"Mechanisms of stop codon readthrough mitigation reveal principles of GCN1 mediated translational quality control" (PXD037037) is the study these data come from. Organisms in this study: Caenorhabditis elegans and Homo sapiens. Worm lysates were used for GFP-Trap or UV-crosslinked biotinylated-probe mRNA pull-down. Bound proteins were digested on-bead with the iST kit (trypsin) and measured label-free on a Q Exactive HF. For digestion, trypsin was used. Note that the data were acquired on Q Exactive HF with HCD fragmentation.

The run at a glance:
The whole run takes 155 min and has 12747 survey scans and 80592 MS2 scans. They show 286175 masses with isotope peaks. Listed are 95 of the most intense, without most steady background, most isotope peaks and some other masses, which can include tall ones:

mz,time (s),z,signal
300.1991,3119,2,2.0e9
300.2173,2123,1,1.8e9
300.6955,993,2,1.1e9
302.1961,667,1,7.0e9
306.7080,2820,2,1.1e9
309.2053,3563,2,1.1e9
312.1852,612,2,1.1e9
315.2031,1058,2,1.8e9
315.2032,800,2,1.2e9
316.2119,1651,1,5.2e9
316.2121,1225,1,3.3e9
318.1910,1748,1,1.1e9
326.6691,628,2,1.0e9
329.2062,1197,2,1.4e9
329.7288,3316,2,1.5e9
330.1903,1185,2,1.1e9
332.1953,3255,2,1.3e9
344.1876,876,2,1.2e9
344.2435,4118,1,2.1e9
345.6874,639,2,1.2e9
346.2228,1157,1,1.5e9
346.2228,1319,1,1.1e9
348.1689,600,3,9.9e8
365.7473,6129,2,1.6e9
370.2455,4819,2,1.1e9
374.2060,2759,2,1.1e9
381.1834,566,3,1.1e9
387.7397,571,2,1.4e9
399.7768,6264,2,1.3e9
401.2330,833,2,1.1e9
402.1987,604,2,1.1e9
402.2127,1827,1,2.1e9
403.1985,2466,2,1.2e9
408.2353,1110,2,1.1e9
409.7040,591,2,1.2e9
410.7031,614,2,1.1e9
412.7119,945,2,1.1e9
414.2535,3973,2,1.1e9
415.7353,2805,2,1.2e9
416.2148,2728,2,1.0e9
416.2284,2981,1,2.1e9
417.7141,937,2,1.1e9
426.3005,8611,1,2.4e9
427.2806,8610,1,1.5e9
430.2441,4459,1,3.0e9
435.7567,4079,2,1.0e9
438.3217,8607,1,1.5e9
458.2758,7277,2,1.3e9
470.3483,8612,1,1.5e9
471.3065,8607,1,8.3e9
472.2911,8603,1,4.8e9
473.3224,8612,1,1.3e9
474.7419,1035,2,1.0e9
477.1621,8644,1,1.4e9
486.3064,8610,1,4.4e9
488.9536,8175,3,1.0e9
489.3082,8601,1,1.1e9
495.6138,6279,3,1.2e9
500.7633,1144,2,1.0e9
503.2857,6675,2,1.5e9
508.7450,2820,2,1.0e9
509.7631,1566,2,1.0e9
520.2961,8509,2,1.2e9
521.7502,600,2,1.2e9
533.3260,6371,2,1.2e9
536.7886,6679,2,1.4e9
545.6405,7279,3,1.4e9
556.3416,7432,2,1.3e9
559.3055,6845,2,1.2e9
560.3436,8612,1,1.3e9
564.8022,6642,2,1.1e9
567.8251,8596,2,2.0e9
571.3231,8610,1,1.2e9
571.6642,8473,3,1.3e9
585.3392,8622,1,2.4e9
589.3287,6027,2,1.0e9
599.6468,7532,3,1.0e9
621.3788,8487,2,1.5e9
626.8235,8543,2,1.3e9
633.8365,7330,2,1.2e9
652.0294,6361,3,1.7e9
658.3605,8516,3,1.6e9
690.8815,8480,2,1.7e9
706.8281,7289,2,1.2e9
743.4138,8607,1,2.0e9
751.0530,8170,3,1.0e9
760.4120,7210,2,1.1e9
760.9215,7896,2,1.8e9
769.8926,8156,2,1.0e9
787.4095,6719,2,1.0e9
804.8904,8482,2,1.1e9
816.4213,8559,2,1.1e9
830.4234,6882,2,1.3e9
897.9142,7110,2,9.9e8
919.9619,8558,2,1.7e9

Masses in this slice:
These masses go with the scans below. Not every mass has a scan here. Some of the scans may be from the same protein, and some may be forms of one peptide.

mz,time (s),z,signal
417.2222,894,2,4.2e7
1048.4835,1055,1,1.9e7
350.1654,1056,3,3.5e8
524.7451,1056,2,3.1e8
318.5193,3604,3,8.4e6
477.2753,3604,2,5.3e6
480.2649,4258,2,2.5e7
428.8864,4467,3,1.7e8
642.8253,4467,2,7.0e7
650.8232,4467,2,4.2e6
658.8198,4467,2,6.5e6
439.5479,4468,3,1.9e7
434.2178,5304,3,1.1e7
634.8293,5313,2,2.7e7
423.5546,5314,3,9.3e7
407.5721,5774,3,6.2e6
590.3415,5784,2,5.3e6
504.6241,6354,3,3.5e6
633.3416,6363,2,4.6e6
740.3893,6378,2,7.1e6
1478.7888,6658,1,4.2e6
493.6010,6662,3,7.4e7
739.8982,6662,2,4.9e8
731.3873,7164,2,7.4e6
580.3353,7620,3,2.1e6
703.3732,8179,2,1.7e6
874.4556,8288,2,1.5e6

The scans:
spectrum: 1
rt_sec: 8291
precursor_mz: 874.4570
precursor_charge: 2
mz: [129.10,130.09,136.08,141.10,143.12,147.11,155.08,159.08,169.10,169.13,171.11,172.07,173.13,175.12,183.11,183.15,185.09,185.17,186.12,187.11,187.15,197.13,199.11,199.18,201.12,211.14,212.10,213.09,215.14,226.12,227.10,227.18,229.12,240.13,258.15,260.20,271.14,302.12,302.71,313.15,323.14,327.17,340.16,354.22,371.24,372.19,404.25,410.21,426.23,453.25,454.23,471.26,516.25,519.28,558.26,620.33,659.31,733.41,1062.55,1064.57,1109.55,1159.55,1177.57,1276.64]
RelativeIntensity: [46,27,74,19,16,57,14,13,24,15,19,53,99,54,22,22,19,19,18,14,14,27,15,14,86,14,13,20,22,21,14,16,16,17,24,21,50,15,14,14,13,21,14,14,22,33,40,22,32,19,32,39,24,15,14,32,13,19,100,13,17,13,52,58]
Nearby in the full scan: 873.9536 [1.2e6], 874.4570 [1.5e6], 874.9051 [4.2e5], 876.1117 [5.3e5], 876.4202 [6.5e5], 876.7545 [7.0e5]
Peak assignments:
| m/z | ion |
|---|---|
| 147.11 | y1 +K |
| 260.20 | y2 +L |
| 404.25 | y4 +GS |
| 519.28 | y5 +D |
| 620.33 | y6 +T |
| 733.41 | y7 +L |
| 1062.55 | y10 +PTM |
| 1177.57 | y11 +D |
| 1276.64 | y12 +V |
| 201.12 | b2 +SI |
| 258.15 | b3 +G |
| 372.19 | b4 +N |
| 471.26 | b5 +V |
| 129.10 | y1-H2O |
| 130.09 | y1-NH3 |
| 183.11 | b2-H2O |
| 240.13 | b3-H2O |
| 453.25 | b5-H2O |
| 454.23 | b5-NH3 |
| 173.13 | a2 |
| 143.12 | internal IG-CO |
| 171.11 | internal IG |
| 172.07 | internal GN |
| 185.09 | internal DP-CO |
| 187.15 | internal LT-CO |
| 197.13 | internal LT-H2O |
| 199.11 | internal PT |
| 213.09 | internal DP |
| 215.14 | internal LT |
| 271.14 | internal GNV |
| 659.31 | internal PTMLTD |
Peptide: SIGNVVDPTMLTDGSLK via the M+1 peak (99%)
Protein: isoleucine--tRNA ligase (irs-2, Q7Z261)

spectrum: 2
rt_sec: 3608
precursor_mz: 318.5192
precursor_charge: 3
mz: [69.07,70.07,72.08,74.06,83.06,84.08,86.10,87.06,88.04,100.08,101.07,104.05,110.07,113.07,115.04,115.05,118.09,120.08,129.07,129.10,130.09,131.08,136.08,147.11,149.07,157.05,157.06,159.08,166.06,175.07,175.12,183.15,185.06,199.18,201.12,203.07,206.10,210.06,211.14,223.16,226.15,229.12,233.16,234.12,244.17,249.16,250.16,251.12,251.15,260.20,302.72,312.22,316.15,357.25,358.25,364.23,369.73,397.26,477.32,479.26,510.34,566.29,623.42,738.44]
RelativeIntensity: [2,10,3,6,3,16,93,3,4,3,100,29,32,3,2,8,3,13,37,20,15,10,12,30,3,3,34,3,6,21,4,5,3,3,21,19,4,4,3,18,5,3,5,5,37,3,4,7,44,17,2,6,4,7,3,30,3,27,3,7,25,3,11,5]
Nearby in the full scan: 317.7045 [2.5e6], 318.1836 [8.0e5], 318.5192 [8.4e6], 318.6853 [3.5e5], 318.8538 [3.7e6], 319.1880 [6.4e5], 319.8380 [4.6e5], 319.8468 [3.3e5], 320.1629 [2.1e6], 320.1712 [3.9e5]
Peak assignments:
| m/z | ion |
|---|---|
| 147.11 | y1 +K |
| 74.06 | y1^2 |
| 260.20 | y2 +I |
| 397.26 | y3 +H |
| 510.34 | y4 +I |
| 623.42 | y5 +I |
| 312.22 | y5^2 |
| 369.73 | y6^2 +D |
| 129.07 | b2 +GA |
| 129.10 | y1-H2O |
| 130.09 | y1-NH3 |
| 101.07 | a2 |
| 131.08 | internal AS-CO |
| 159.08 | internal AS |
| 175.07 | internal SD-CO |
| 185.06 | internal SD-H2O |
| 201.12 | internal DI-CO |
| 203.07 | internal SD |
| 223.16 | internal IH-CO |
| 229.12 | internal DI |
| 251.15 | internal IH |
| 316.15 | internal SDI |
| 364.23 | internal IIH |
| 477.32 | internal IIHI |
| 479.26 | internal DIIH |
| 84.08 | K-NH3 immonium |
| 86.10 | L/I immonium |
| 88.04 | D immonium |
| 110.07 | H immonium |
Peptide: GASDIIHIK (99%)
Protein: Small ribosomal subunit protein eS4 (rps-4, Q9N3X2)

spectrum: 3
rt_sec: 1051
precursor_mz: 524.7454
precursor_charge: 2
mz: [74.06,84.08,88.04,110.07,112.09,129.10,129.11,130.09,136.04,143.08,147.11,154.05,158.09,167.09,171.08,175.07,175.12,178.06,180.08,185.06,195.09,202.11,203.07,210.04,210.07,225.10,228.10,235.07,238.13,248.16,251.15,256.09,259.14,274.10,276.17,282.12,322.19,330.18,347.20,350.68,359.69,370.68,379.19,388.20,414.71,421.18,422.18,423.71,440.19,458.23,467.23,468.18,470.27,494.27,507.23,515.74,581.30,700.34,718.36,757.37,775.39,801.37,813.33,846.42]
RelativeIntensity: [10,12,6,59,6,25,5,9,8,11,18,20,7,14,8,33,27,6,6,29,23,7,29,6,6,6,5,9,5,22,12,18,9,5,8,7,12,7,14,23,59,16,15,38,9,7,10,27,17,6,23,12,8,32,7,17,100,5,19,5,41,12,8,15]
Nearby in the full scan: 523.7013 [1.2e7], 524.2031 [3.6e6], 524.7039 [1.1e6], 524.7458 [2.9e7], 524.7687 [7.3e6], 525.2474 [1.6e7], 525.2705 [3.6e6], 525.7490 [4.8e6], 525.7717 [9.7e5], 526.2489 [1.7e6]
Peak assignments:
| m/z | ion |
|---|---|
| 175.12 | y1 +R |
| 276.17 | y2 +T |
| 347.20 | y3 +A |
| 494.27 | y4 +F |
| 581.30 | y5 +S |
| 718.36 | y6 +H |
| 359.69 | y6^2 |
| 775.39 | y7 +G |
| 388.20 | y7^2 |
| 846.42 | y8 +A |
| 423.71 | y8^2 |
| 467.23 | y9^2 +S |
| 203.07 | b2 +DS |
| 274.10 | b3 +A |
| 468.18 | b5 +GH |
| 158.09 | y1-NH3 |
| 259.14 | y2-NH3 |
| 330.18 | y3-NH3 |
| 350.68 | y6-H2O^2 |
| 379.19 | y7-H2O^2 |
| 414.71 | y8-H2O^2 |
| 458.23 | y9-H2O^2 |
| 185.06 | b2-H2O |
| 256.09 | b3-H2O |
| 88.04 | a1 |
| 175.07 | a2 |
| 440.19 | a5 |
| 515.74 | precursor-H2O^2 |
| 167.09 | internal GH-CO |
| 195.09 | internal GH |
| 225.10 | internal HS |
| 282.12 | internal GHS |
| 74.06 | T immonium |
| 110.07 | H immonium |
| 112.09 | R-NH3 immonium |
| 129.11 | R immonium |
Peptide: DSAGHSFATR (99%)
Protein: Small ribosomal subunit protein eS4 (rps-4, Q9N3X2)

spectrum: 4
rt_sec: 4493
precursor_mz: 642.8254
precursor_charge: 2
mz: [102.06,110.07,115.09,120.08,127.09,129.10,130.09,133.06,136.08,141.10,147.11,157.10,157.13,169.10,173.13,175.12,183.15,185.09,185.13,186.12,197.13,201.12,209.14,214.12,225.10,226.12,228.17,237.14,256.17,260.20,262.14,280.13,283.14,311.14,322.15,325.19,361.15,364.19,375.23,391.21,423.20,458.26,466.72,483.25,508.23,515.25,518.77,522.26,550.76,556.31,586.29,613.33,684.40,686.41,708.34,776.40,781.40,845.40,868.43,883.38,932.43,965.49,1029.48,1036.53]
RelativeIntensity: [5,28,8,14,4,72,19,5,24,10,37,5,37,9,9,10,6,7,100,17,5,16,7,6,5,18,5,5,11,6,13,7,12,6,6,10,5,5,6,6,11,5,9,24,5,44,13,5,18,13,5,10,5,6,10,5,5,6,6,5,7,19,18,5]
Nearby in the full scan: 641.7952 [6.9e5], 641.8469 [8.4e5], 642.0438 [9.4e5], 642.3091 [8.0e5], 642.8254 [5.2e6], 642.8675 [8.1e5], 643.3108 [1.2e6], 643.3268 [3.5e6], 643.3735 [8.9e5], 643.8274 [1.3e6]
Peak assignments:
| m/z | ion |
|---|---|
| 147.11 | y1 +K |
| 262.14 | y2 +D |
| 375.23 | y3 +L |
| 522.26 | y4 +M(ox) |
| 708.34 | y5 +W |
| 845.40 | y6 +H |
| 423.20 | y6^2 |
| 932.43 | y7 +S |
| 466.72 | y7^2 |
| 1029.48 | y8 +P |
| 515.25 | y8^2 |
| 550.76 | y9^2 +A |
| 586.29 | y10^2 +A |
| 185.13 | b2 +LA |
| 256.17 | b3 +A |
| 129.10 | y1-H2O |
| 130.09 | y1-NH3 |
| 458.26 | y4-CH4SO |
| 781.40 | y6-CH4SO |
| 391.21 | y6-CH4SO^2 |
| 868.43 | y7-CH4SO |
| 965.49 | y8-CH4SO |
| 483.25 | y8-CH4SO^2 |
| 1036.53 | y9-CH4SO |
| 518.77 | y9-CH4SO^2 |
| 157.13 | a2 |
| 228.17 | a3 |
| 141.10 | internal AP-CO |
| 157.10 | internal PS-CO |
| 169.10 | internal AP |
| 185.09 | internal PS |
| 225.10 | internal SH |
| 322.15 | internal PSH |
| 508.23 | internal PSHW |
| 110.07 | H immonium |
Peptide: LAAPSHWM(ox)LDK (99%)
Protein: Small ribosomal subunit protein eS4 (rps-4, Q9N3X2)

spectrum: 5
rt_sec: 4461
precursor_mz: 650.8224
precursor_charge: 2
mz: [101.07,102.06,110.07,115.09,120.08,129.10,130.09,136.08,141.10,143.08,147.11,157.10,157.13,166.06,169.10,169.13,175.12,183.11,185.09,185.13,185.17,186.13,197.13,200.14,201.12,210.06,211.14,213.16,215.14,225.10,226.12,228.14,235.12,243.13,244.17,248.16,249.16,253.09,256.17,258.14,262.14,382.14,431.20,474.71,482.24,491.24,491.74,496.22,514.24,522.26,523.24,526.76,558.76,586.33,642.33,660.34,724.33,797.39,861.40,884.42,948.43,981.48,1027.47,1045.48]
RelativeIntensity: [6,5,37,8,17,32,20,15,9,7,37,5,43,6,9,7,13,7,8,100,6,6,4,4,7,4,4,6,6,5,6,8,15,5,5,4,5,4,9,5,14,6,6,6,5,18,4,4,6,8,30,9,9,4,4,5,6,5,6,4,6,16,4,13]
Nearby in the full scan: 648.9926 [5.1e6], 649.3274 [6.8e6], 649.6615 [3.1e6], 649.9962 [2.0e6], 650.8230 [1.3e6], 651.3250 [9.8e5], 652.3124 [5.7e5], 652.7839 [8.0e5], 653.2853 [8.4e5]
Against scan 4, the neutral mass is about 15.99 Da heavier. Shared peaks include that scan's b2, b3, y1, y2 and y4. Moved by the same mass, divided by the ion's charge: scan 4's y5 to 724.33, y6 to 861.40, y6^2 to 431.20, y7 to 948.43, y7^2 to 474.71.
Peak assignments:
| m/z | ion |
|---|---|
| 147.11 | y1 +K |
| 262.14 | y2 +D |
| 522.26 | y4 +M(ox)L |
| 724.33 | y5 +W(ox) |
| 861.40 | y6 +H |
| 431.20 | y6^2 |
| 948.43 | y7 +S |
| 474.71 | y7^2 |
| 1045.48 | y8 +P |
| 523.24 | y8^2 |
| 558.76 | y9^2 +A |
| 185.13 | b2 +LA |
| 256.17 | b3 +A |
| 129.10 | y1-H2O |
| 130.09 | y1-NH3 |
| 660.34 | y5-CH4SO |
| 797.39 | y6-CH4SO |
| 884.42 | y7-CH4SO |
| 981.48 | y8-CH4SO |
| 1027.47 | y8-H2O |
| 491.24 | y8-CH4SO^2 |
| 514.24 | y8-H2O^2 |
| 526.76 | y9-CH4SO^2 |
| 157.13 | a2 |
| 115.09 | internal AA-CO |
| 141.10 | internal AP-CO |
| 143.08 | internal AA |
| 157.10 | internal PS-CO |
| 169.10 | internal AP |
| 185.09 | internal PS |
| 225.10 | internal SH |
| 110.07 | H immonium |
Peptide: LAAPSHW(ox)M(ox)LDK (75%)
Protein: Small ribosomal subunit protein eS4 (rps-4, Q9N3X2), if the peptide is right

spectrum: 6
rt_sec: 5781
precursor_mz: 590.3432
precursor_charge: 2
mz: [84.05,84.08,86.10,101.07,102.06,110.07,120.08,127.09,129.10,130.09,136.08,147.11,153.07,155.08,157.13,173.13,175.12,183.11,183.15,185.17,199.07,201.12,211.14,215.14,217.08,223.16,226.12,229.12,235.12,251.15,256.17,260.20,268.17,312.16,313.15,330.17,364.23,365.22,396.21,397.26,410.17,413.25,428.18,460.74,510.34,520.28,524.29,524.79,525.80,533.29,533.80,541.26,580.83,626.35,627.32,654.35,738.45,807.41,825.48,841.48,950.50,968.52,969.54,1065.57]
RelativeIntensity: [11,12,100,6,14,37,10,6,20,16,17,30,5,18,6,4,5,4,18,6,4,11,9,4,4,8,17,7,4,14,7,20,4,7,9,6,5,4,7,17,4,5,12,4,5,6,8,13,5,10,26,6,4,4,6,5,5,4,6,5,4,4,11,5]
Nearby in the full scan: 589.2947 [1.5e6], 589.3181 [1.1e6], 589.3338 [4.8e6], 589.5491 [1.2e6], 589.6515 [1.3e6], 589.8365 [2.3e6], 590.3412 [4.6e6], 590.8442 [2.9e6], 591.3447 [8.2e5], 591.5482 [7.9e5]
Peak assignments: no ion series assigned
Peptide: no peptide assigned

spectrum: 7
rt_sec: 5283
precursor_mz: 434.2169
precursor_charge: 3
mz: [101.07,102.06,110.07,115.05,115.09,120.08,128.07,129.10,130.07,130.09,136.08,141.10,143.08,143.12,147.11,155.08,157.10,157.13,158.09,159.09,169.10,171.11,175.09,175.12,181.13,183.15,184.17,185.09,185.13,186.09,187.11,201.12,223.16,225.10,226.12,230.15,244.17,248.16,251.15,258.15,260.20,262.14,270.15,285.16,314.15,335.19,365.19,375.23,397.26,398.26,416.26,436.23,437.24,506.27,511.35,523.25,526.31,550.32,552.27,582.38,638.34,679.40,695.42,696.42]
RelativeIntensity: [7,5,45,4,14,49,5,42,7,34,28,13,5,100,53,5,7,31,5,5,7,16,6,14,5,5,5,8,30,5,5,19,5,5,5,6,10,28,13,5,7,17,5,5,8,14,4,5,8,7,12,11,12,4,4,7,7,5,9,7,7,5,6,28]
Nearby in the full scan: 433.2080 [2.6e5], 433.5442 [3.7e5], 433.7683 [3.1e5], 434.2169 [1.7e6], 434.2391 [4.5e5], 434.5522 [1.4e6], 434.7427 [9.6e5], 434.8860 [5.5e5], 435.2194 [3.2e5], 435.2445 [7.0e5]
Against scan 4, this peptide measures about 15.99 Da heavier. Recurring here: that scan's b2, y1, y2 and y3. Moved by the same mass, divided by the ion's charge: scan 4's y8^2 to 523.25.
Peak assignments:
| m/z | ion |
|---|---|
| 147.11 | y1 +K |
| 262.14 | y2 +D |
| 375.23 | y3 +L |
| 506.27 | y4 +M |
| 523.25 | y8^2 |
| 185.13 | b2 +LA |
| 129.10 | y1-H2O |
| 130.09 | y1-NH3 |
| 157.13 | a2 |
| 110.07 | H immonium |
| 159.09 | W immonium |
Peptide: LAAPSHW(diox)MLDK (80%) / LAAPSHWM(diox)LDK (5%)
Protein: Small ribosomal subunit protein eS4 (rps-4, Q9N3X2)

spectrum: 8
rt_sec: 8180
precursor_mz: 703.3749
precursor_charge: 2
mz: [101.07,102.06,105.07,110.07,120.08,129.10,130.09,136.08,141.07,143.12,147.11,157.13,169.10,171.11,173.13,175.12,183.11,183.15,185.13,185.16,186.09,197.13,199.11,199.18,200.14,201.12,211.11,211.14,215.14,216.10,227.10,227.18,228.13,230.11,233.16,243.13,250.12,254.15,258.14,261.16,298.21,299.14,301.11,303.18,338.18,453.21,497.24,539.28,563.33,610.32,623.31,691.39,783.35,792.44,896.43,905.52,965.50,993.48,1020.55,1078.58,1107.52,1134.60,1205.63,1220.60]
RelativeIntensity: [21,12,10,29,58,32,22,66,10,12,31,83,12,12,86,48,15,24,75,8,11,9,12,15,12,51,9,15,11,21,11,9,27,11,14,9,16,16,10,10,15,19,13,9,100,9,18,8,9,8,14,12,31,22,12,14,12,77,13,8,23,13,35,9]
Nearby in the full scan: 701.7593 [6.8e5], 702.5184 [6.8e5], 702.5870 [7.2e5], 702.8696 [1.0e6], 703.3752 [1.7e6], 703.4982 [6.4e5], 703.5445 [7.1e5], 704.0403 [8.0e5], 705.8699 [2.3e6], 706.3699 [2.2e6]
Peak assignments:
| m/z | ion |
|---|---|
| 175.12 | y1 +R |
| 303.18 | y2 +Q |
| 563.33 | y4 +FL |
| 691.39 | y5 +Q |
| 792.44 | y6 +T |
| 905.52 | y7 +L |
| 1020.55 | y8 +D |
| 1134.60 | y9 +N |
| 1205.63 | y10 +A |
| 201.12 | b2 +TV |
| 183.11 | b2-H2O |
| 254.15 | b3-H2O |
| 173.13 | a2 |
| 301.11 | internal AND |
| 101.07 | Q immonium |
| 120.08 | F immonium |
Peptide: TVANDLTQFLQR (99%)
Protein: isoleucine--tRNA ligase (irs-2, Q7Z261)
Looks chimeric with: AILNPLC(cam)AVDYR (2+), giving b2 185.13, b3 298.21, y2 338.18, y3 453.21, y5 623.31, y6 783.35, y7 896.43, y8 993.48, y9 1107.52, y10 1220.60

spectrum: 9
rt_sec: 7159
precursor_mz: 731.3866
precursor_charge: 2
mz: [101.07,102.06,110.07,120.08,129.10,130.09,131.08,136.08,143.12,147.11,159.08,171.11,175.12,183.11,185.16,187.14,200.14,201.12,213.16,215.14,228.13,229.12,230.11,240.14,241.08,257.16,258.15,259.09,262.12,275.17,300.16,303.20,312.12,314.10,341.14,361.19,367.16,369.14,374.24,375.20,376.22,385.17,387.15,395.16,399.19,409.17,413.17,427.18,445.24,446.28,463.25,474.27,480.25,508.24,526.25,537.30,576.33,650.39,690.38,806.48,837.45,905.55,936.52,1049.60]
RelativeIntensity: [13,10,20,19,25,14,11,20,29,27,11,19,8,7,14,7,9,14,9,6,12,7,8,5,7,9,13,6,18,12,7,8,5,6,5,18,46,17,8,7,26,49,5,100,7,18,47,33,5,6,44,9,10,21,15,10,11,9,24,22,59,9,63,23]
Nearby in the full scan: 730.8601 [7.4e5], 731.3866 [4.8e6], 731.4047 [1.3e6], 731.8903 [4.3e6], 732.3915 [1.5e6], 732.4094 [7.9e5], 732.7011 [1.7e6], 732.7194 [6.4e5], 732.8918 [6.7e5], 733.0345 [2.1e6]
Peak assignments:
| m/z | ion |
|---|---|
| 147.11 | y1 +K |
| 275.17 | y2 +Q |
| 376.22 | y3 +T |
| 463.25 | y4 +S |
| 576.33 | y5 +I |
| 690.38 | y6 +N |
| 837.45 | y7 +F |
| 936.52 | y8 +V |
| 1049.60 | y9 +I |
| 312.12 | b3 +VN(-nh3)D |
| 413.17 | b4 +T |
| 526.25 | b5 +I |
| 129.10 | y1-H2O |
| 130.09 | y1-NH3 |
| 257.16 | y2-H2O |
| 258.15 | y2-NH3 |
| 445.24 | y4-H2O |
| 395.16 | b4-H2O |
| 508.24 | b5-H2O |
| 385.17 | a4 |
| 183.11 | internal IS-H2O |
| 185.16 | internal IV-CO |
| 187.14 | internal TI-CO |
| 200.14 | internal NI-CO |
| 201.12 | internal IS |
| 213.16 | internal IV |
| 215.14 | internal TI |
| 228.13 | internal NI |
| 230.11 | internal TQ |
| 262.12 | internal FN |
| 314.10 | internal N(-nh3)DT |
| 361.19 | internal VFN |
| 375.20 | internal FNI |
| 427.18 | internal N(-nh3)DTI |
| 474.27 | internal IVFN |
| 101.07 | Q immonium |
| 120.08 | F immonium |
Peptide: VN(-nh3)DTIVFNISTQK (70%)
Protein: Small ribosomal subunit protein eS4 (rps-4, Q9N3X2), if the peptide is right

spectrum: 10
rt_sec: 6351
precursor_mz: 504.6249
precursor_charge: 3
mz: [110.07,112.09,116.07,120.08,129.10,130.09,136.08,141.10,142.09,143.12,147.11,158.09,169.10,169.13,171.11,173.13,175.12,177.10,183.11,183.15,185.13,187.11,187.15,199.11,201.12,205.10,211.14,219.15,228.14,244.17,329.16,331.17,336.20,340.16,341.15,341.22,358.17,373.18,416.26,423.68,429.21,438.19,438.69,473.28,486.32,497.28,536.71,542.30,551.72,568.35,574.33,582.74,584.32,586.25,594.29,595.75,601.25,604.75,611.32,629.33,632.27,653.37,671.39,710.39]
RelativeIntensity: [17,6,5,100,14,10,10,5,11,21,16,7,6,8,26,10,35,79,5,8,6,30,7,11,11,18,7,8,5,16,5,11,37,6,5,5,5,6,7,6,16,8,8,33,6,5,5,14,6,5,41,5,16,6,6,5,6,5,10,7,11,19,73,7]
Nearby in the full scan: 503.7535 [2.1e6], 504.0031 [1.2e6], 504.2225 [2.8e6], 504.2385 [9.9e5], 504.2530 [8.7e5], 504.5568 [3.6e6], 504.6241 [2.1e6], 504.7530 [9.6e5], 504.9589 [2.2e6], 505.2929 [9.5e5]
Peak assignments:
| m/z | ion |
|---|---|
| 175.12 | y1 +R |
| 416.26 | y4 +AGI |
| 473.28 | y5 +G |
| 574.33 | y6 +T |
| 671.39 | y7 +P |
| 336.20 | y7^2 |
| 358.17 | b3 +GNK(cm) |
| 429.21 | b4 +A |
| 542.30 | b5 +L |
| 584.32 | b12^2 |
| 158.09 | y1-NH3 |
| 653.37 | y7-H2O |
| 340.16 | b3-H2O |
| 341.15 | b3-NH3 |
| 710.39 | b7-H2O |
| 497.28 | internal PTGAGI |
| 112.09 | R-NH3 immonium |
Peptide: GNK(cm)ALVSLPTGAGIR (70%)
Protein: Small ribosomal subunit protein eS4 (rps-4, Q9N3X2), if the peptide is right

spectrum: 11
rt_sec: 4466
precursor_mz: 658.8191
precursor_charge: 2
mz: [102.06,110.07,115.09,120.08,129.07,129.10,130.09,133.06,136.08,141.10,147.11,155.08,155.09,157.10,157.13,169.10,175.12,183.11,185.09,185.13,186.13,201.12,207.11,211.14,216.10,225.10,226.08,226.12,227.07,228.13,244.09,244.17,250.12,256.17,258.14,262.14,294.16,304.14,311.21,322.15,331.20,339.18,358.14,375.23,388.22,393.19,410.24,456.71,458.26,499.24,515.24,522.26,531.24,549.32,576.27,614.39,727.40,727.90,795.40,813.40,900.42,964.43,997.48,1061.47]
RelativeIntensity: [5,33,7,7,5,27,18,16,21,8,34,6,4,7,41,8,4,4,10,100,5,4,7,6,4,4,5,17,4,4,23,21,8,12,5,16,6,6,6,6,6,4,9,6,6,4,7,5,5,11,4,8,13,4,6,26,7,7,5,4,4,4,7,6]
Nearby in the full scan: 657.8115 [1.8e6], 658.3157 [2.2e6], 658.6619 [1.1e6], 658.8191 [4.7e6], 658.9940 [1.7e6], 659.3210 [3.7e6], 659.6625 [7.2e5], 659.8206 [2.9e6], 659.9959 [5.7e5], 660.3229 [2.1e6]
Compared with scan 4, the neutral mass is about 31.99 Da heavier. Shared peaks include that scan's b2, b3, y1, y2, y3 and y4. Moved by the same mass, divided by the ion's charge: scan 4's y8 to 1061.47, y8^2 to 531.24.
Peak assignments:
| m/z | ion |
|---|---|
| 147.11 | y1 +K |
| 262.14 | y2 +D |
| 375.23 | y3 +L |
| 522.26 | y4 +M(ox) |
| 1061.47 | y8 |
| 531.24 | y8^2 |
| 185.13 | b2 +LA |
| 256.17 | b3 +A |
| 129.10 | y1-H2O |
| 130.09 | y1-NH3 |
| 458.26 | y4-CH4SO |
| 813.40 | y6-CH4SO |
| 900.42 | y7-CH4SO |
| 997.48 | y8-CH4SO |
| 499.24 | y8-CH4SO^2 |
| 157.13 | a2 |
| 141.10 | internal AP-CO |
| 157.10 | internal PS-CO |
| 169.10 | internal AP |
| 185.09 | internal PS |
| 225.10 | internal SH |
| 304.14 | internal PSH-H2O |
| 322.15 | internal PSH |
| 393.19 | internal APSH |
| 110.07 | H immonium |
Peptide: LAAPSHW(diox)M(ox)LDK (85%)
Protein: Small ribosomal subunit protein eS4 (rps-4, Q9N3X2)

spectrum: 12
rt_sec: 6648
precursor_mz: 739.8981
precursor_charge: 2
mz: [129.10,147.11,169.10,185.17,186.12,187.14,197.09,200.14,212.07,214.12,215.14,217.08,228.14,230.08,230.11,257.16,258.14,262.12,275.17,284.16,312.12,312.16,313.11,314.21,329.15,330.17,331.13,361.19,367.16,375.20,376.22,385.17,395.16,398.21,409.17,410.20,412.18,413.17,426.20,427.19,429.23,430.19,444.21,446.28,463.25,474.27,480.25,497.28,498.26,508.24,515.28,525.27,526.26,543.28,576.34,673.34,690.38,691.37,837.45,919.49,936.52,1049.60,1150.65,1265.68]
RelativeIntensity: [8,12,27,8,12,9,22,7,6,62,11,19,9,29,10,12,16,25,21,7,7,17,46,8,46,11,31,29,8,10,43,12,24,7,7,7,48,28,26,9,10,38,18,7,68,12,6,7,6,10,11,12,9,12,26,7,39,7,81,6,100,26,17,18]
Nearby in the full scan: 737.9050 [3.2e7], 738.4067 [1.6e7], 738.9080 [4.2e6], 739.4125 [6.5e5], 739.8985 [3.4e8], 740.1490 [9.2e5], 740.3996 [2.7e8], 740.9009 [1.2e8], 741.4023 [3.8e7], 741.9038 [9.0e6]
Peak assignments:
| m/z | ion |
|---|---|
| 147.11 | y1 +K |
| 275.17 | y2 +Q |
| 376.22 | y3 +T |
| 463.25 | y4 +S |
| 576.34 | y5 +I |
| 690.38 | y6 +N |
| 837.45 | y7 +F |
| 936.52 | y8 +V |
| 1049.60 | y9 +I |
| 1150.65 | y10 +T |
| 1265.68 | y11 +D |
| 214.12 | b2 +VN |
| 329.15 | b3 +D |
| 430.19 | b4 +T |
| 543.28 | b5 +I |
| 129.10 | y1-H2O |
| 257.16 | y2-H2O |
| 258.14 | y2-NH3 |
| 919.49 | y8-NH3 |
| 197.09 | b2-NH3 |
| 312.12 | b3-NH3 |
| 412.18 | b4-H2O |
| 413.17 | b4-NH3 |
| 525.27 | b5-H2O |
| 526.26 | b5-NH3 |
| 186.12 | a2 |
| 515.28 | a5 |
| 187.14 | internal TI-CO |
| 200.14 | internal NI-CO |
| 215.14 | internal TI |
| 217.08 | internal DT |
| 228.14 | internal NI |
| 230.08 | internal ND |
| 230.11 | internal TQ |
| 262.12 | internal FN |
| 312.16 | internal DTI-H2O |
| 313.11 | internal NDT-H2O |
| 314.21 | internal TIV |
| 330.17 | internal DTI |
| 331.13 | internal NDT |
| 361.19 | internal VFN |
| 375.20 | internal FNI |
| 429.23 | internal DTIV |
| 444.21 | internal NDTI |
| 474.27 | internal IVFN |
Peptide: VNDTIVFNISTQK (99%)
Protein: Small ribosomal subunit protein eS4 (rps-4, Q9N3X2)

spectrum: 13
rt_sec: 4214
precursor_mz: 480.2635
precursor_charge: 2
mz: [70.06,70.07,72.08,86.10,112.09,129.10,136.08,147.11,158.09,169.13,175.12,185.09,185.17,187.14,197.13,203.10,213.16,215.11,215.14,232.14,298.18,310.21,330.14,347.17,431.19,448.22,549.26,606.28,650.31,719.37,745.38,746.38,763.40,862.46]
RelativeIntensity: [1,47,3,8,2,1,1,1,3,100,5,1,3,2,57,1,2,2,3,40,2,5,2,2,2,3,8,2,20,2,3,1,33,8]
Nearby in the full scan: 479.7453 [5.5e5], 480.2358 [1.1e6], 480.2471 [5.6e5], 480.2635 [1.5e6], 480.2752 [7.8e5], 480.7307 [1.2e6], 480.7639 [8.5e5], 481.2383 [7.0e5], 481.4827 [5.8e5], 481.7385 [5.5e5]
Peak assignments:
| m/z | ion |
|---|---|
| 175.12 | y1 +R |
| 232.14 | y2 +G |
| 347.17 | y3 +D |
| 448.22 | y4 +T |
| 549.26 | y5 +T |
| 650.31 | y6 +T |
| 763.40 | y7 +L |
| 862.46 | y8 +V |
| 197.13 | b2 +PV |
| 310.21 | b3 +L |
| 158.09 | y1-NH3 |
| 215.11 | y2-NH3 |
| 330.14 | y3-NH3 |
| 431.19 | y4-NH3 |
| 745.38 | y7-H2O |
| 746.38 | y7-NH3 |
| 169.13 | a2 |
| 185.09 | internal TT-H2O |
| 185.17 | internal VL-CO |
| 187.14 | internal LT-CO |
| 203.10 | internal TT |
| 213.16 | internal VL |
| 215.14 | internal LT |
| 70.07 | P immonium |
| 72.08 | V immonium |
| 86.10 | L/I immonium |
| 112.09 | R-NH3 immonium |
Peptide: PVLTTTDGR (99%)
Protein: Small ribosomal subunit protein eS4 (rps-4, Q9N3X2)

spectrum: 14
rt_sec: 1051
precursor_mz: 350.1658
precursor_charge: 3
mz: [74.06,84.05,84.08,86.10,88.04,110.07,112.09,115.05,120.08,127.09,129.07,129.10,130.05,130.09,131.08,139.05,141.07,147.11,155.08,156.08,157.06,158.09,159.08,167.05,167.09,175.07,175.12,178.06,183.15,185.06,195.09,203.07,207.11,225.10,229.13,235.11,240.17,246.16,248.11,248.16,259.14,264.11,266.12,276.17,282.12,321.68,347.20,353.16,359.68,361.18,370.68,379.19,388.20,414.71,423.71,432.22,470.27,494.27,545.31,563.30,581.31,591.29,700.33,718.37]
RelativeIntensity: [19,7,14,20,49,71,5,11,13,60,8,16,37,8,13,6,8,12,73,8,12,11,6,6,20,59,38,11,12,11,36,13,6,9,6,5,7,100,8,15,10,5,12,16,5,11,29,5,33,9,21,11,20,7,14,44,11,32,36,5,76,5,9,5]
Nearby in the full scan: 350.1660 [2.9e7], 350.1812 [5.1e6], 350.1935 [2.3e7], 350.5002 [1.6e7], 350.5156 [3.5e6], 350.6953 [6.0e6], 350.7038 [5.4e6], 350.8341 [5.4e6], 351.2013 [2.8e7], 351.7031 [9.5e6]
The same neutral mass as scan 3, at another charge and at about the same time. Shared peaks include that scan's y2, y3, y4, y5, y6, y6^2, y7^2 and y8^2.
Peak assignments:
| m/z | ion |
|---|---|
| 175.12 | y1 +R |
| 276.17 | y2 +T |
| 347.20 | y3 +A |
| 494.27 | y4 +F |
| 581.31 | y5 +S |
| 718.37 | y6 +H |
| 359.68 | y6^2 |
| 388.20 | y7^2 +G |
| 423.71 | y8^2 +A |
| 203.07 | b2 +DS |
| 158.09 | y1-NH3 |
| 259.14 | y2-NH3 |
| 563.30 | y5-H2O |
| 379.19 | y7-H2O^2 |
| 414.71 | y8-H2O^2 |
| 185.06 | b2-H2O |
| 88.04 | a1 |
| 175.07 | a2 |
| 129.07 | internal AG |
| 131.08 | internal SA-CO |
| 141.07 | internal SA-H2O |
| 159.08 | internal SA |
| 167.09 | internal GH-CO |
| 195.09 | internal GH |
| 207.11 | internal SF-CO |
| 225.10 | internal HS |
| 235.11 | internal SF |
| 264.11 | internal GHS-H2O |
| 266.12 | internal AGH |
| 282.12 | internal GHS |
| 353.16 | internal SAGH |
| 74.06 | T immonium |
| 110.07 | H immonium |
| 112.09 | R-NH3 immonium |
| 120.08 | F immonium |
Peptide: DSAGHSFATR (99%)
Protein: Small ribosomal subunit protein eS4 (rps-4, Q9N3X2)

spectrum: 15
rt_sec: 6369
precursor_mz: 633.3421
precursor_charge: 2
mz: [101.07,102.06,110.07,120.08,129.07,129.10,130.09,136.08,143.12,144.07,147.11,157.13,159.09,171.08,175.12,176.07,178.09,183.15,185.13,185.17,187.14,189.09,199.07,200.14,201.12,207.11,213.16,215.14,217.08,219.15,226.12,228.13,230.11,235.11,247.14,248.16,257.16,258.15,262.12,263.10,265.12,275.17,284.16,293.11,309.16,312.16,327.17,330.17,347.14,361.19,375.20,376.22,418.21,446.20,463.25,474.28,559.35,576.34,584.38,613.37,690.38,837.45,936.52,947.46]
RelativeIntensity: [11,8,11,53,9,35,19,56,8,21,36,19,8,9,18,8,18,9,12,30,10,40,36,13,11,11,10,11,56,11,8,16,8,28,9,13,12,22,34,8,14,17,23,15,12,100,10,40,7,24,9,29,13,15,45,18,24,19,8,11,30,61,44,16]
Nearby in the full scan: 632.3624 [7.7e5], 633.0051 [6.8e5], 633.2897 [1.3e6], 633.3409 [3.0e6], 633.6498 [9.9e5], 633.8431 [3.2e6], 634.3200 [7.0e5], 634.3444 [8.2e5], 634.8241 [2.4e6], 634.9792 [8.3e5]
Against scan 12, the neutral mass is about 213.11 Da lighter. The peaks in common include that scan's y1, y2, y3, y4, y5, y6, y7 and y8. Shifted by that mass: that scan's b4 to 217.08 (b2 here), b5 to 330.17 (b3 here).
Peak assignments:
| m/z | ion |
|---|---|
| 147.11 | y1 +K |
| 275.17 | y2 +Q |
| 376.22 | y3 +T |
| 463.25 | y4 +S |
| 576.34 | y5 +I |
| 690.38 | y6 +N |
| 837.45 | y7 +F |
| 936.52 | y8 +V |
| 217.08 | b2 +DT |
| 330.17 | b3 +I |
| 129.10 | y1-H2O |
| 130.09 | y1-NH3 |
| 257.16 | y2-H2O |
| 258.15 | y2-NH3 |
| 199.07 | b2-H2O |
| 312.16 | b3-H2O |
| 189.09 | a2 |
| 185.17 | internal IV-CO |
| 187.14 | internal TI-CO |
| 200.14 | internal NI-CO |
| 201.12 | internal IS |
| 213.16 | internal IV |
| 215.14 | internal TI |
| 219.15 | internal VF-CO |
| 228.13 | internal NI |
| 230.11 | internal TQ |
| 247.14 | internal VF |
| 262.12 | internal FN |
| 361.19 | internal VFN |
| 375.20 | internal FNI |
| 101.07 | Q immonium |
| 120.08 | F immonium |
Peptide: DTIVFNISTQK (99%)
Protein: Small ribosomal subunit protein eS4 (rps-4, Q9N3X2)

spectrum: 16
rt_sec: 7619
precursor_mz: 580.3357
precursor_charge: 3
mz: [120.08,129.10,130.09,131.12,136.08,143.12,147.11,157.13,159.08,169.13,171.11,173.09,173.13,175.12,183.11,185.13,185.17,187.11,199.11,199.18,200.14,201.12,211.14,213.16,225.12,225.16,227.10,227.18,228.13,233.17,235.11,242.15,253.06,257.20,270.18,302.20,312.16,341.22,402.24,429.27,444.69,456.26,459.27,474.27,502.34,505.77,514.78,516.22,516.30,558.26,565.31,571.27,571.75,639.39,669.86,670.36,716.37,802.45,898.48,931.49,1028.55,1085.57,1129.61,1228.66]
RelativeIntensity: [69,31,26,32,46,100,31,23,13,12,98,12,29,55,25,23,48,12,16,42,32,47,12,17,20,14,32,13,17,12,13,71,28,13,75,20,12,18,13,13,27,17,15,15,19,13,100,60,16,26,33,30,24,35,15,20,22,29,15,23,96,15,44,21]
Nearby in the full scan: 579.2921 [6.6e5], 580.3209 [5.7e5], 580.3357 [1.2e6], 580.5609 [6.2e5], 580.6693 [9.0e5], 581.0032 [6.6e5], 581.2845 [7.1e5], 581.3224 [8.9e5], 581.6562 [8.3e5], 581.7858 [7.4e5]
Peak assignments:
| m/z | ion |
|---|---|
| 175.12 | y1 +R |
| 502.34 | y4 +TIL |
| 639.39 | y5 +H |
| 802.45 | y6 +Y |
| 931.49 | y7 +E |
| 1028.55 | y8 +P |
| 514.78 | y8^2 |
| 1129.61 | y9 +T |
| 565.31 | y9^2 |
| 1228.66 | y10 +V |
| 171.11 | b2 +GI |
| 270.18 | b3 +V |
| 669.86 | b12^2 |
| 505.77 | y8-H2O^2 |
| 670.36 | y11-NH3^2 |
| 143.12 | a2 |
| 173.13 | internal VT-CO |
| 183.11 | internal VT-H2O |
| 185.17 | internal IV-CO |
| 199.11 | internal TP |
| 199.18 | internal IL-CO |
| 200.14 | internal QV-CO |
| 201.12 | internal VT |
| 213.16 | internal IV |
| 227.10 | internal PE |
| 227.18 | internal IL |
| 228.13 | internal QV |
| 242.15 | internal LQ |
| 341.22 | internal VLQ |
| 136.08 | Y immonium |
Peptide: GIVLQVTPEYHTILR (99%)
Protein: isoleucine--tRNA ligase (irs-2, Q7Z261)

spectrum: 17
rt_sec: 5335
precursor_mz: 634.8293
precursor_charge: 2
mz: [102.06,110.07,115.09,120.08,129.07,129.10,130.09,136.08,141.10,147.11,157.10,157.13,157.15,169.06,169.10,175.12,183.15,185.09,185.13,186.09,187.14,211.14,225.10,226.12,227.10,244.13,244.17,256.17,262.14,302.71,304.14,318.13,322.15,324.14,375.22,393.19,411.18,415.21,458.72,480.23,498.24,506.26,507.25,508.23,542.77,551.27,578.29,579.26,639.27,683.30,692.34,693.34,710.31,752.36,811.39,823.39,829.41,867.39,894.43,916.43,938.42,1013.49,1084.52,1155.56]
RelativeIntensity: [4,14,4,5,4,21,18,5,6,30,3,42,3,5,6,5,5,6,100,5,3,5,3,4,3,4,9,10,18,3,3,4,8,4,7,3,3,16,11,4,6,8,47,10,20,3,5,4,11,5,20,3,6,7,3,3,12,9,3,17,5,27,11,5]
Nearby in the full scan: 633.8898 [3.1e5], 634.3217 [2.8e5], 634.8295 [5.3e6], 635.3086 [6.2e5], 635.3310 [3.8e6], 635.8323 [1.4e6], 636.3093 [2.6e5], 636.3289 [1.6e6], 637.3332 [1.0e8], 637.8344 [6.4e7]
Against scan 4, this peptide measures about 15.99 Da lighter. Shared peaks include that scan's b2, b3, y1, y2 and y3. Shifted by that mass, divided by the ion's charge: that scan's y4 to 506.26, y5 to 692.34, y6 to 829.41, y6^2 to 415.21, y7 to 916.43.
Peak assignments:
| m/z | ion |
|---|---|
| 147.11 | y1 +K |
| 262.14 | y2 +D |
| 375.22 | y3 +L |
| 506.26 | y4 +M |
| 692.34 | y5 +W |
| 829.41 | y6 +H |
| 415.21 | y6^2 |
| 916.43 | y7 +S |
| 458.72 | y7^2 |
| 1013.49 | y8 +P |
| 507.25 | y8^2 |
| 1084.52 | y9 +A |
| 542.77 | y9^2 |
| 1155.56 | y10 +A |
| 578.29 | y10^2 |
| 185.13 | b2 +LA |
| 256.17 | b3 +A |
| 894.43 | b8 |
| 129.10 | y1-H2O |
| 130.09 | y1-NH3 |
| 244.13 | y2-H2O |
| 811.39 | y6-H2O |
| 498.24 | y8-H2O^2 |
| 157.13 | a2 |
| 141.10 | internal AP-CO |
| 157.10 | internal PS-CO |
| 169.10 | internal AP |
| 185.09 | internal PS |
| 225.10 | internal SH |
| 304.14 | internal PSH-H2O |
| 318.13 | internal WM |
| 322.15 | internal PSH |
| 324.14 | internal HW |
| 393.19 | internal APSH |
| 411.18 | internal SHW |
| 508.23 | internal PSHW |
| 639.27 | internal PSHWM |
| 752.36 | internal PSHWML |
| 110.07 | H immonium |
Peptide: LAAPSHWMLDK (99%)
Protein: Small ribosomal subunit protein eS4 (rps-4, Q9N3X2)

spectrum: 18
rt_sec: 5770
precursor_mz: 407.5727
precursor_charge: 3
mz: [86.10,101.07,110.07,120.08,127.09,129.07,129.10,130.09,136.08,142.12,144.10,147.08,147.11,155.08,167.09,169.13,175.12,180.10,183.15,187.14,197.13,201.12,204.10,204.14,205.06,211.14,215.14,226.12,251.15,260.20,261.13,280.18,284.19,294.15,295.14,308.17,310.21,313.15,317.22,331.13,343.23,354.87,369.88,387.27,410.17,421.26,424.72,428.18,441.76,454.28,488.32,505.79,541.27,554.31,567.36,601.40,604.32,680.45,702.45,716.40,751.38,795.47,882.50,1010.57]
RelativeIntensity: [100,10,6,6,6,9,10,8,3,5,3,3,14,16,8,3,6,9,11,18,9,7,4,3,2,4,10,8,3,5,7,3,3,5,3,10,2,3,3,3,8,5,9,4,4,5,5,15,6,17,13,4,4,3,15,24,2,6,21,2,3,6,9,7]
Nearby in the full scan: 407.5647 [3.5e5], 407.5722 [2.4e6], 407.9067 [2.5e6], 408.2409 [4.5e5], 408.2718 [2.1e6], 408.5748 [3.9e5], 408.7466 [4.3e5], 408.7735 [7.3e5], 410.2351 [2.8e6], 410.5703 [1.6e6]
Peak assignments:
| m/z | ion |
|---|---|
| 147.11 | y1 +K |
| 260.20 | y2 +I |
| 454.28 | y3 +H(cam) |
| 567.36 | y4 +I |
| 284.19 | y4^2 |
| 680.45 | y5 +I |
| 795.47 | y6 +D |
| 882.50 | y7 +S |
| 441.76 | y7^2 |
| 1010.57 | y9 +GA |
| 505.79 | y9^2 |
| 554.31 | y10^2 +P |
| 369.88 | y10^3 |
| 211.14 | b2 +LP |
| 541.27 | b6 |
| 129.10 | y1-H2O |
| 130.09 | y1-NH3 |
| 183.15 | a2 |
| 101.07 | internal GA-CO |
| 127.09 | internal PG-CO |
| 129.07 | internal GA |
| 155.08 | internal PG |
| 226.12 | internal PGA |
| 280.18 | internal IH(cam)-CO |
| 308.17 | internal IH(cam) |
| 313.15 | internal PGAS |
| 331.13 | internal GASD |
| 421.26 | internal IIH(cam) |
| 428.18 | internal PGASD |
| 86.10 | L/I immonium |
| 110.07 | H immonium |
Peptide: LPGASDIIH(cam)IK (75%)
Protein: Small ribosomal subunit protein eS4 (rps-4, Q9N3X2), if the peptide is right

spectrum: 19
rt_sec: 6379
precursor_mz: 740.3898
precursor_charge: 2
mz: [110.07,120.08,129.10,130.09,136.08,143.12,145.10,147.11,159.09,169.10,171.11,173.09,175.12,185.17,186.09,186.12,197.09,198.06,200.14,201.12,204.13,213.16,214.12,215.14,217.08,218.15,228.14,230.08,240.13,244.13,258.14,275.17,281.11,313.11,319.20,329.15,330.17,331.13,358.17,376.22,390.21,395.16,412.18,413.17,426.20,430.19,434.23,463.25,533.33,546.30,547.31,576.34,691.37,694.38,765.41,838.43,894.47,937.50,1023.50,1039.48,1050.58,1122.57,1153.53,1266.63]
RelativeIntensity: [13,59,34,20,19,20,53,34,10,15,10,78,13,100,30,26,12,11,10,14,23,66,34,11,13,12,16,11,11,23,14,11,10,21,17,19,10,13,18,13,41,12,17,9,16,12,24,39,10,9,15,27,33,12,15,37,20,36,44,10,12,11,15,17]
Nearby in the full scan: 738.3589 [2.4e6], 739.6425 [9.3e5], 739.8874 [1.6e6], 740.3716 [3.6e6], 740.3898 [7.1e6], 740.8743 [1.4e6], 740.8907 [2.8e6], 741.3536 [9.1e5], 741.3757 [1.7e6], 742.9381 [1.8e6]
Against scan 12, the neutral mass is about 0.98 Da heavier. Shared peaks include that scan's b2, b3, b4, y1, y2, y3, y4 and y5. Shifted by that mass: that scan's y6 to 691.37, y7 to 838.43, y8 to 937.50, y9 to 1050.58.
Peak assignments:
| m/z | ion |
|---|---|
| 147.11 | y1 +K |
| 275.17 | y2 +Q |
| 376.22 | y3 +T |
| 463.25 | y4 +S |
| 576.34 | y5 +I |
| 691.37 | y6 +N(deam) |
| 838.43 | y7 +F |
| 937.50 | y8 +V |
| 1050.58 | y9 +I |
| 214.12 | b2 +VN |
| 329.15 | b3 +D |
| 430.19 | b4 +T |
| 129.10 | y1-H2O |
| 130.09 | y1-NH3 |
| 258.14 | y2-NH3 |
| 197.09 | b2-NH3 |
| 412.18 | b4-H2O |
| 413.17 | b4-NH3 |
| 186.12 | a2 |
| 313.11 | internal NDT-H2O |
| 331.13 | internal NDT |
| 120.08 | F immonium |
Peptide: VNDTIVFN(deam)ISTQK (99%)
Protein: Small ribosomal subunit protein eS4 (rps-4, Q9N3X2)

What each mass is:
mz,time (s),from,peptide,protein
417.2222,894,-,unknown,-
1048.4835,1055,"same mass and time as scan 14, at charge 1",DSAGHSFATR,rps-4
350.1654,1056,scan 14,DSAGHSFATR,rps-4
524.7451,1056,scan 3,DSAGHSFATR,rps-4
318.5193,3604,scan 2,GASDIIHIK,rps-4
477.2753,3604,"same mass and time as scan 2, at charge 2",GASDIIHIK,rps-4
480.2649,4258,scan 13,PVLTTTDGR,rps-4
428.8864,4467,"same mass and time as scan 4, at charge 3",LAAPSHWM(ox)LDK,rps-4
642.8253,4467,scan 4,LAAPSHWM(ox)LDK,rps-4
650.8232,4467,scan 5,LAAPSHW(ox)M(ox)LDK (uncertain),"rps-4, if the peptide is right"
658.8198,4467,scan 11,LAAPSHW(diox)M(ox)LDK,rps-4
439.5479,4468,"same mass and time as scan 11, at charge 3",LAAPSHW(diox)M(ox)LDK,rps-4
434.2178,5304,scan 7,LAAPSHW(diox)MLDK (site uncertain),rps-4
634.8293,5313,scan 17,LAAPSHWMLDK,rps-4
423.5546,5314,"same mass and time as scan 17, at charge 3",LAAPSHWMLDK,rps-4
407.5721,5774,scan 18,LPGASDIIH(cam)IK (uncertain),"rps-4, if the peptide is right"
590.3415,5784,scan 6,unknown,-
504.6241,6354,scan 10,GNK(cm)ALVSLPTGAGIR (uncertain),"rps-4, if the peptide is right"
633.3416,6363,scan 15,DTIVFNISTQK,rps-4
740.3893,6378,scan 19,VNDTIVFN(deam)ISTQK,rps-4
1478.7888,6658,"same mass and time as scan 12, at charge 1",VNDTIVFNISTQK,rps-4
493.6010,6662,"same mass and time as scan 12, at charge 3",VNDTIVFNISTQK,rps-4
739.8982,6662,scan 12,VNDTIVFNISTQK,rps-4
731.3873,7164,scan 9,VN(-nh3)DTIVFNISTQK (uncertain),"rps-4, if the peptide is right"
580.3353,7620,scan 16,GIVLQVTPEYHTILR,irs-2
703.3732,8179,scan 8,TVANDLTQFLQR,irs-2
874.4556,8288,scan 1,SIGNVVDPTMLTDGSLK via the M+1 peak,irs-2

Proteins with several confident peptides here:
- Scans 1, 8 and 16: 3 peptides of isoleucine--tRNA ligase (irs-2, Q7Z261). These scans cover residues 662-678, 771-782 and 894-908 of its 972 residues.
- Scans 2, 3, 4, 7, 11, 12, 13, 14, 15, 17 and 19: 6 peptides of Small ribosomal subunit protein eS4 (rps-4, Q9N3X2). These scans cover residues 11-21, 136-144, 155-167 and 202-220 of its 259 residues. Scans 5, 9, 10 and 18 may belong here too.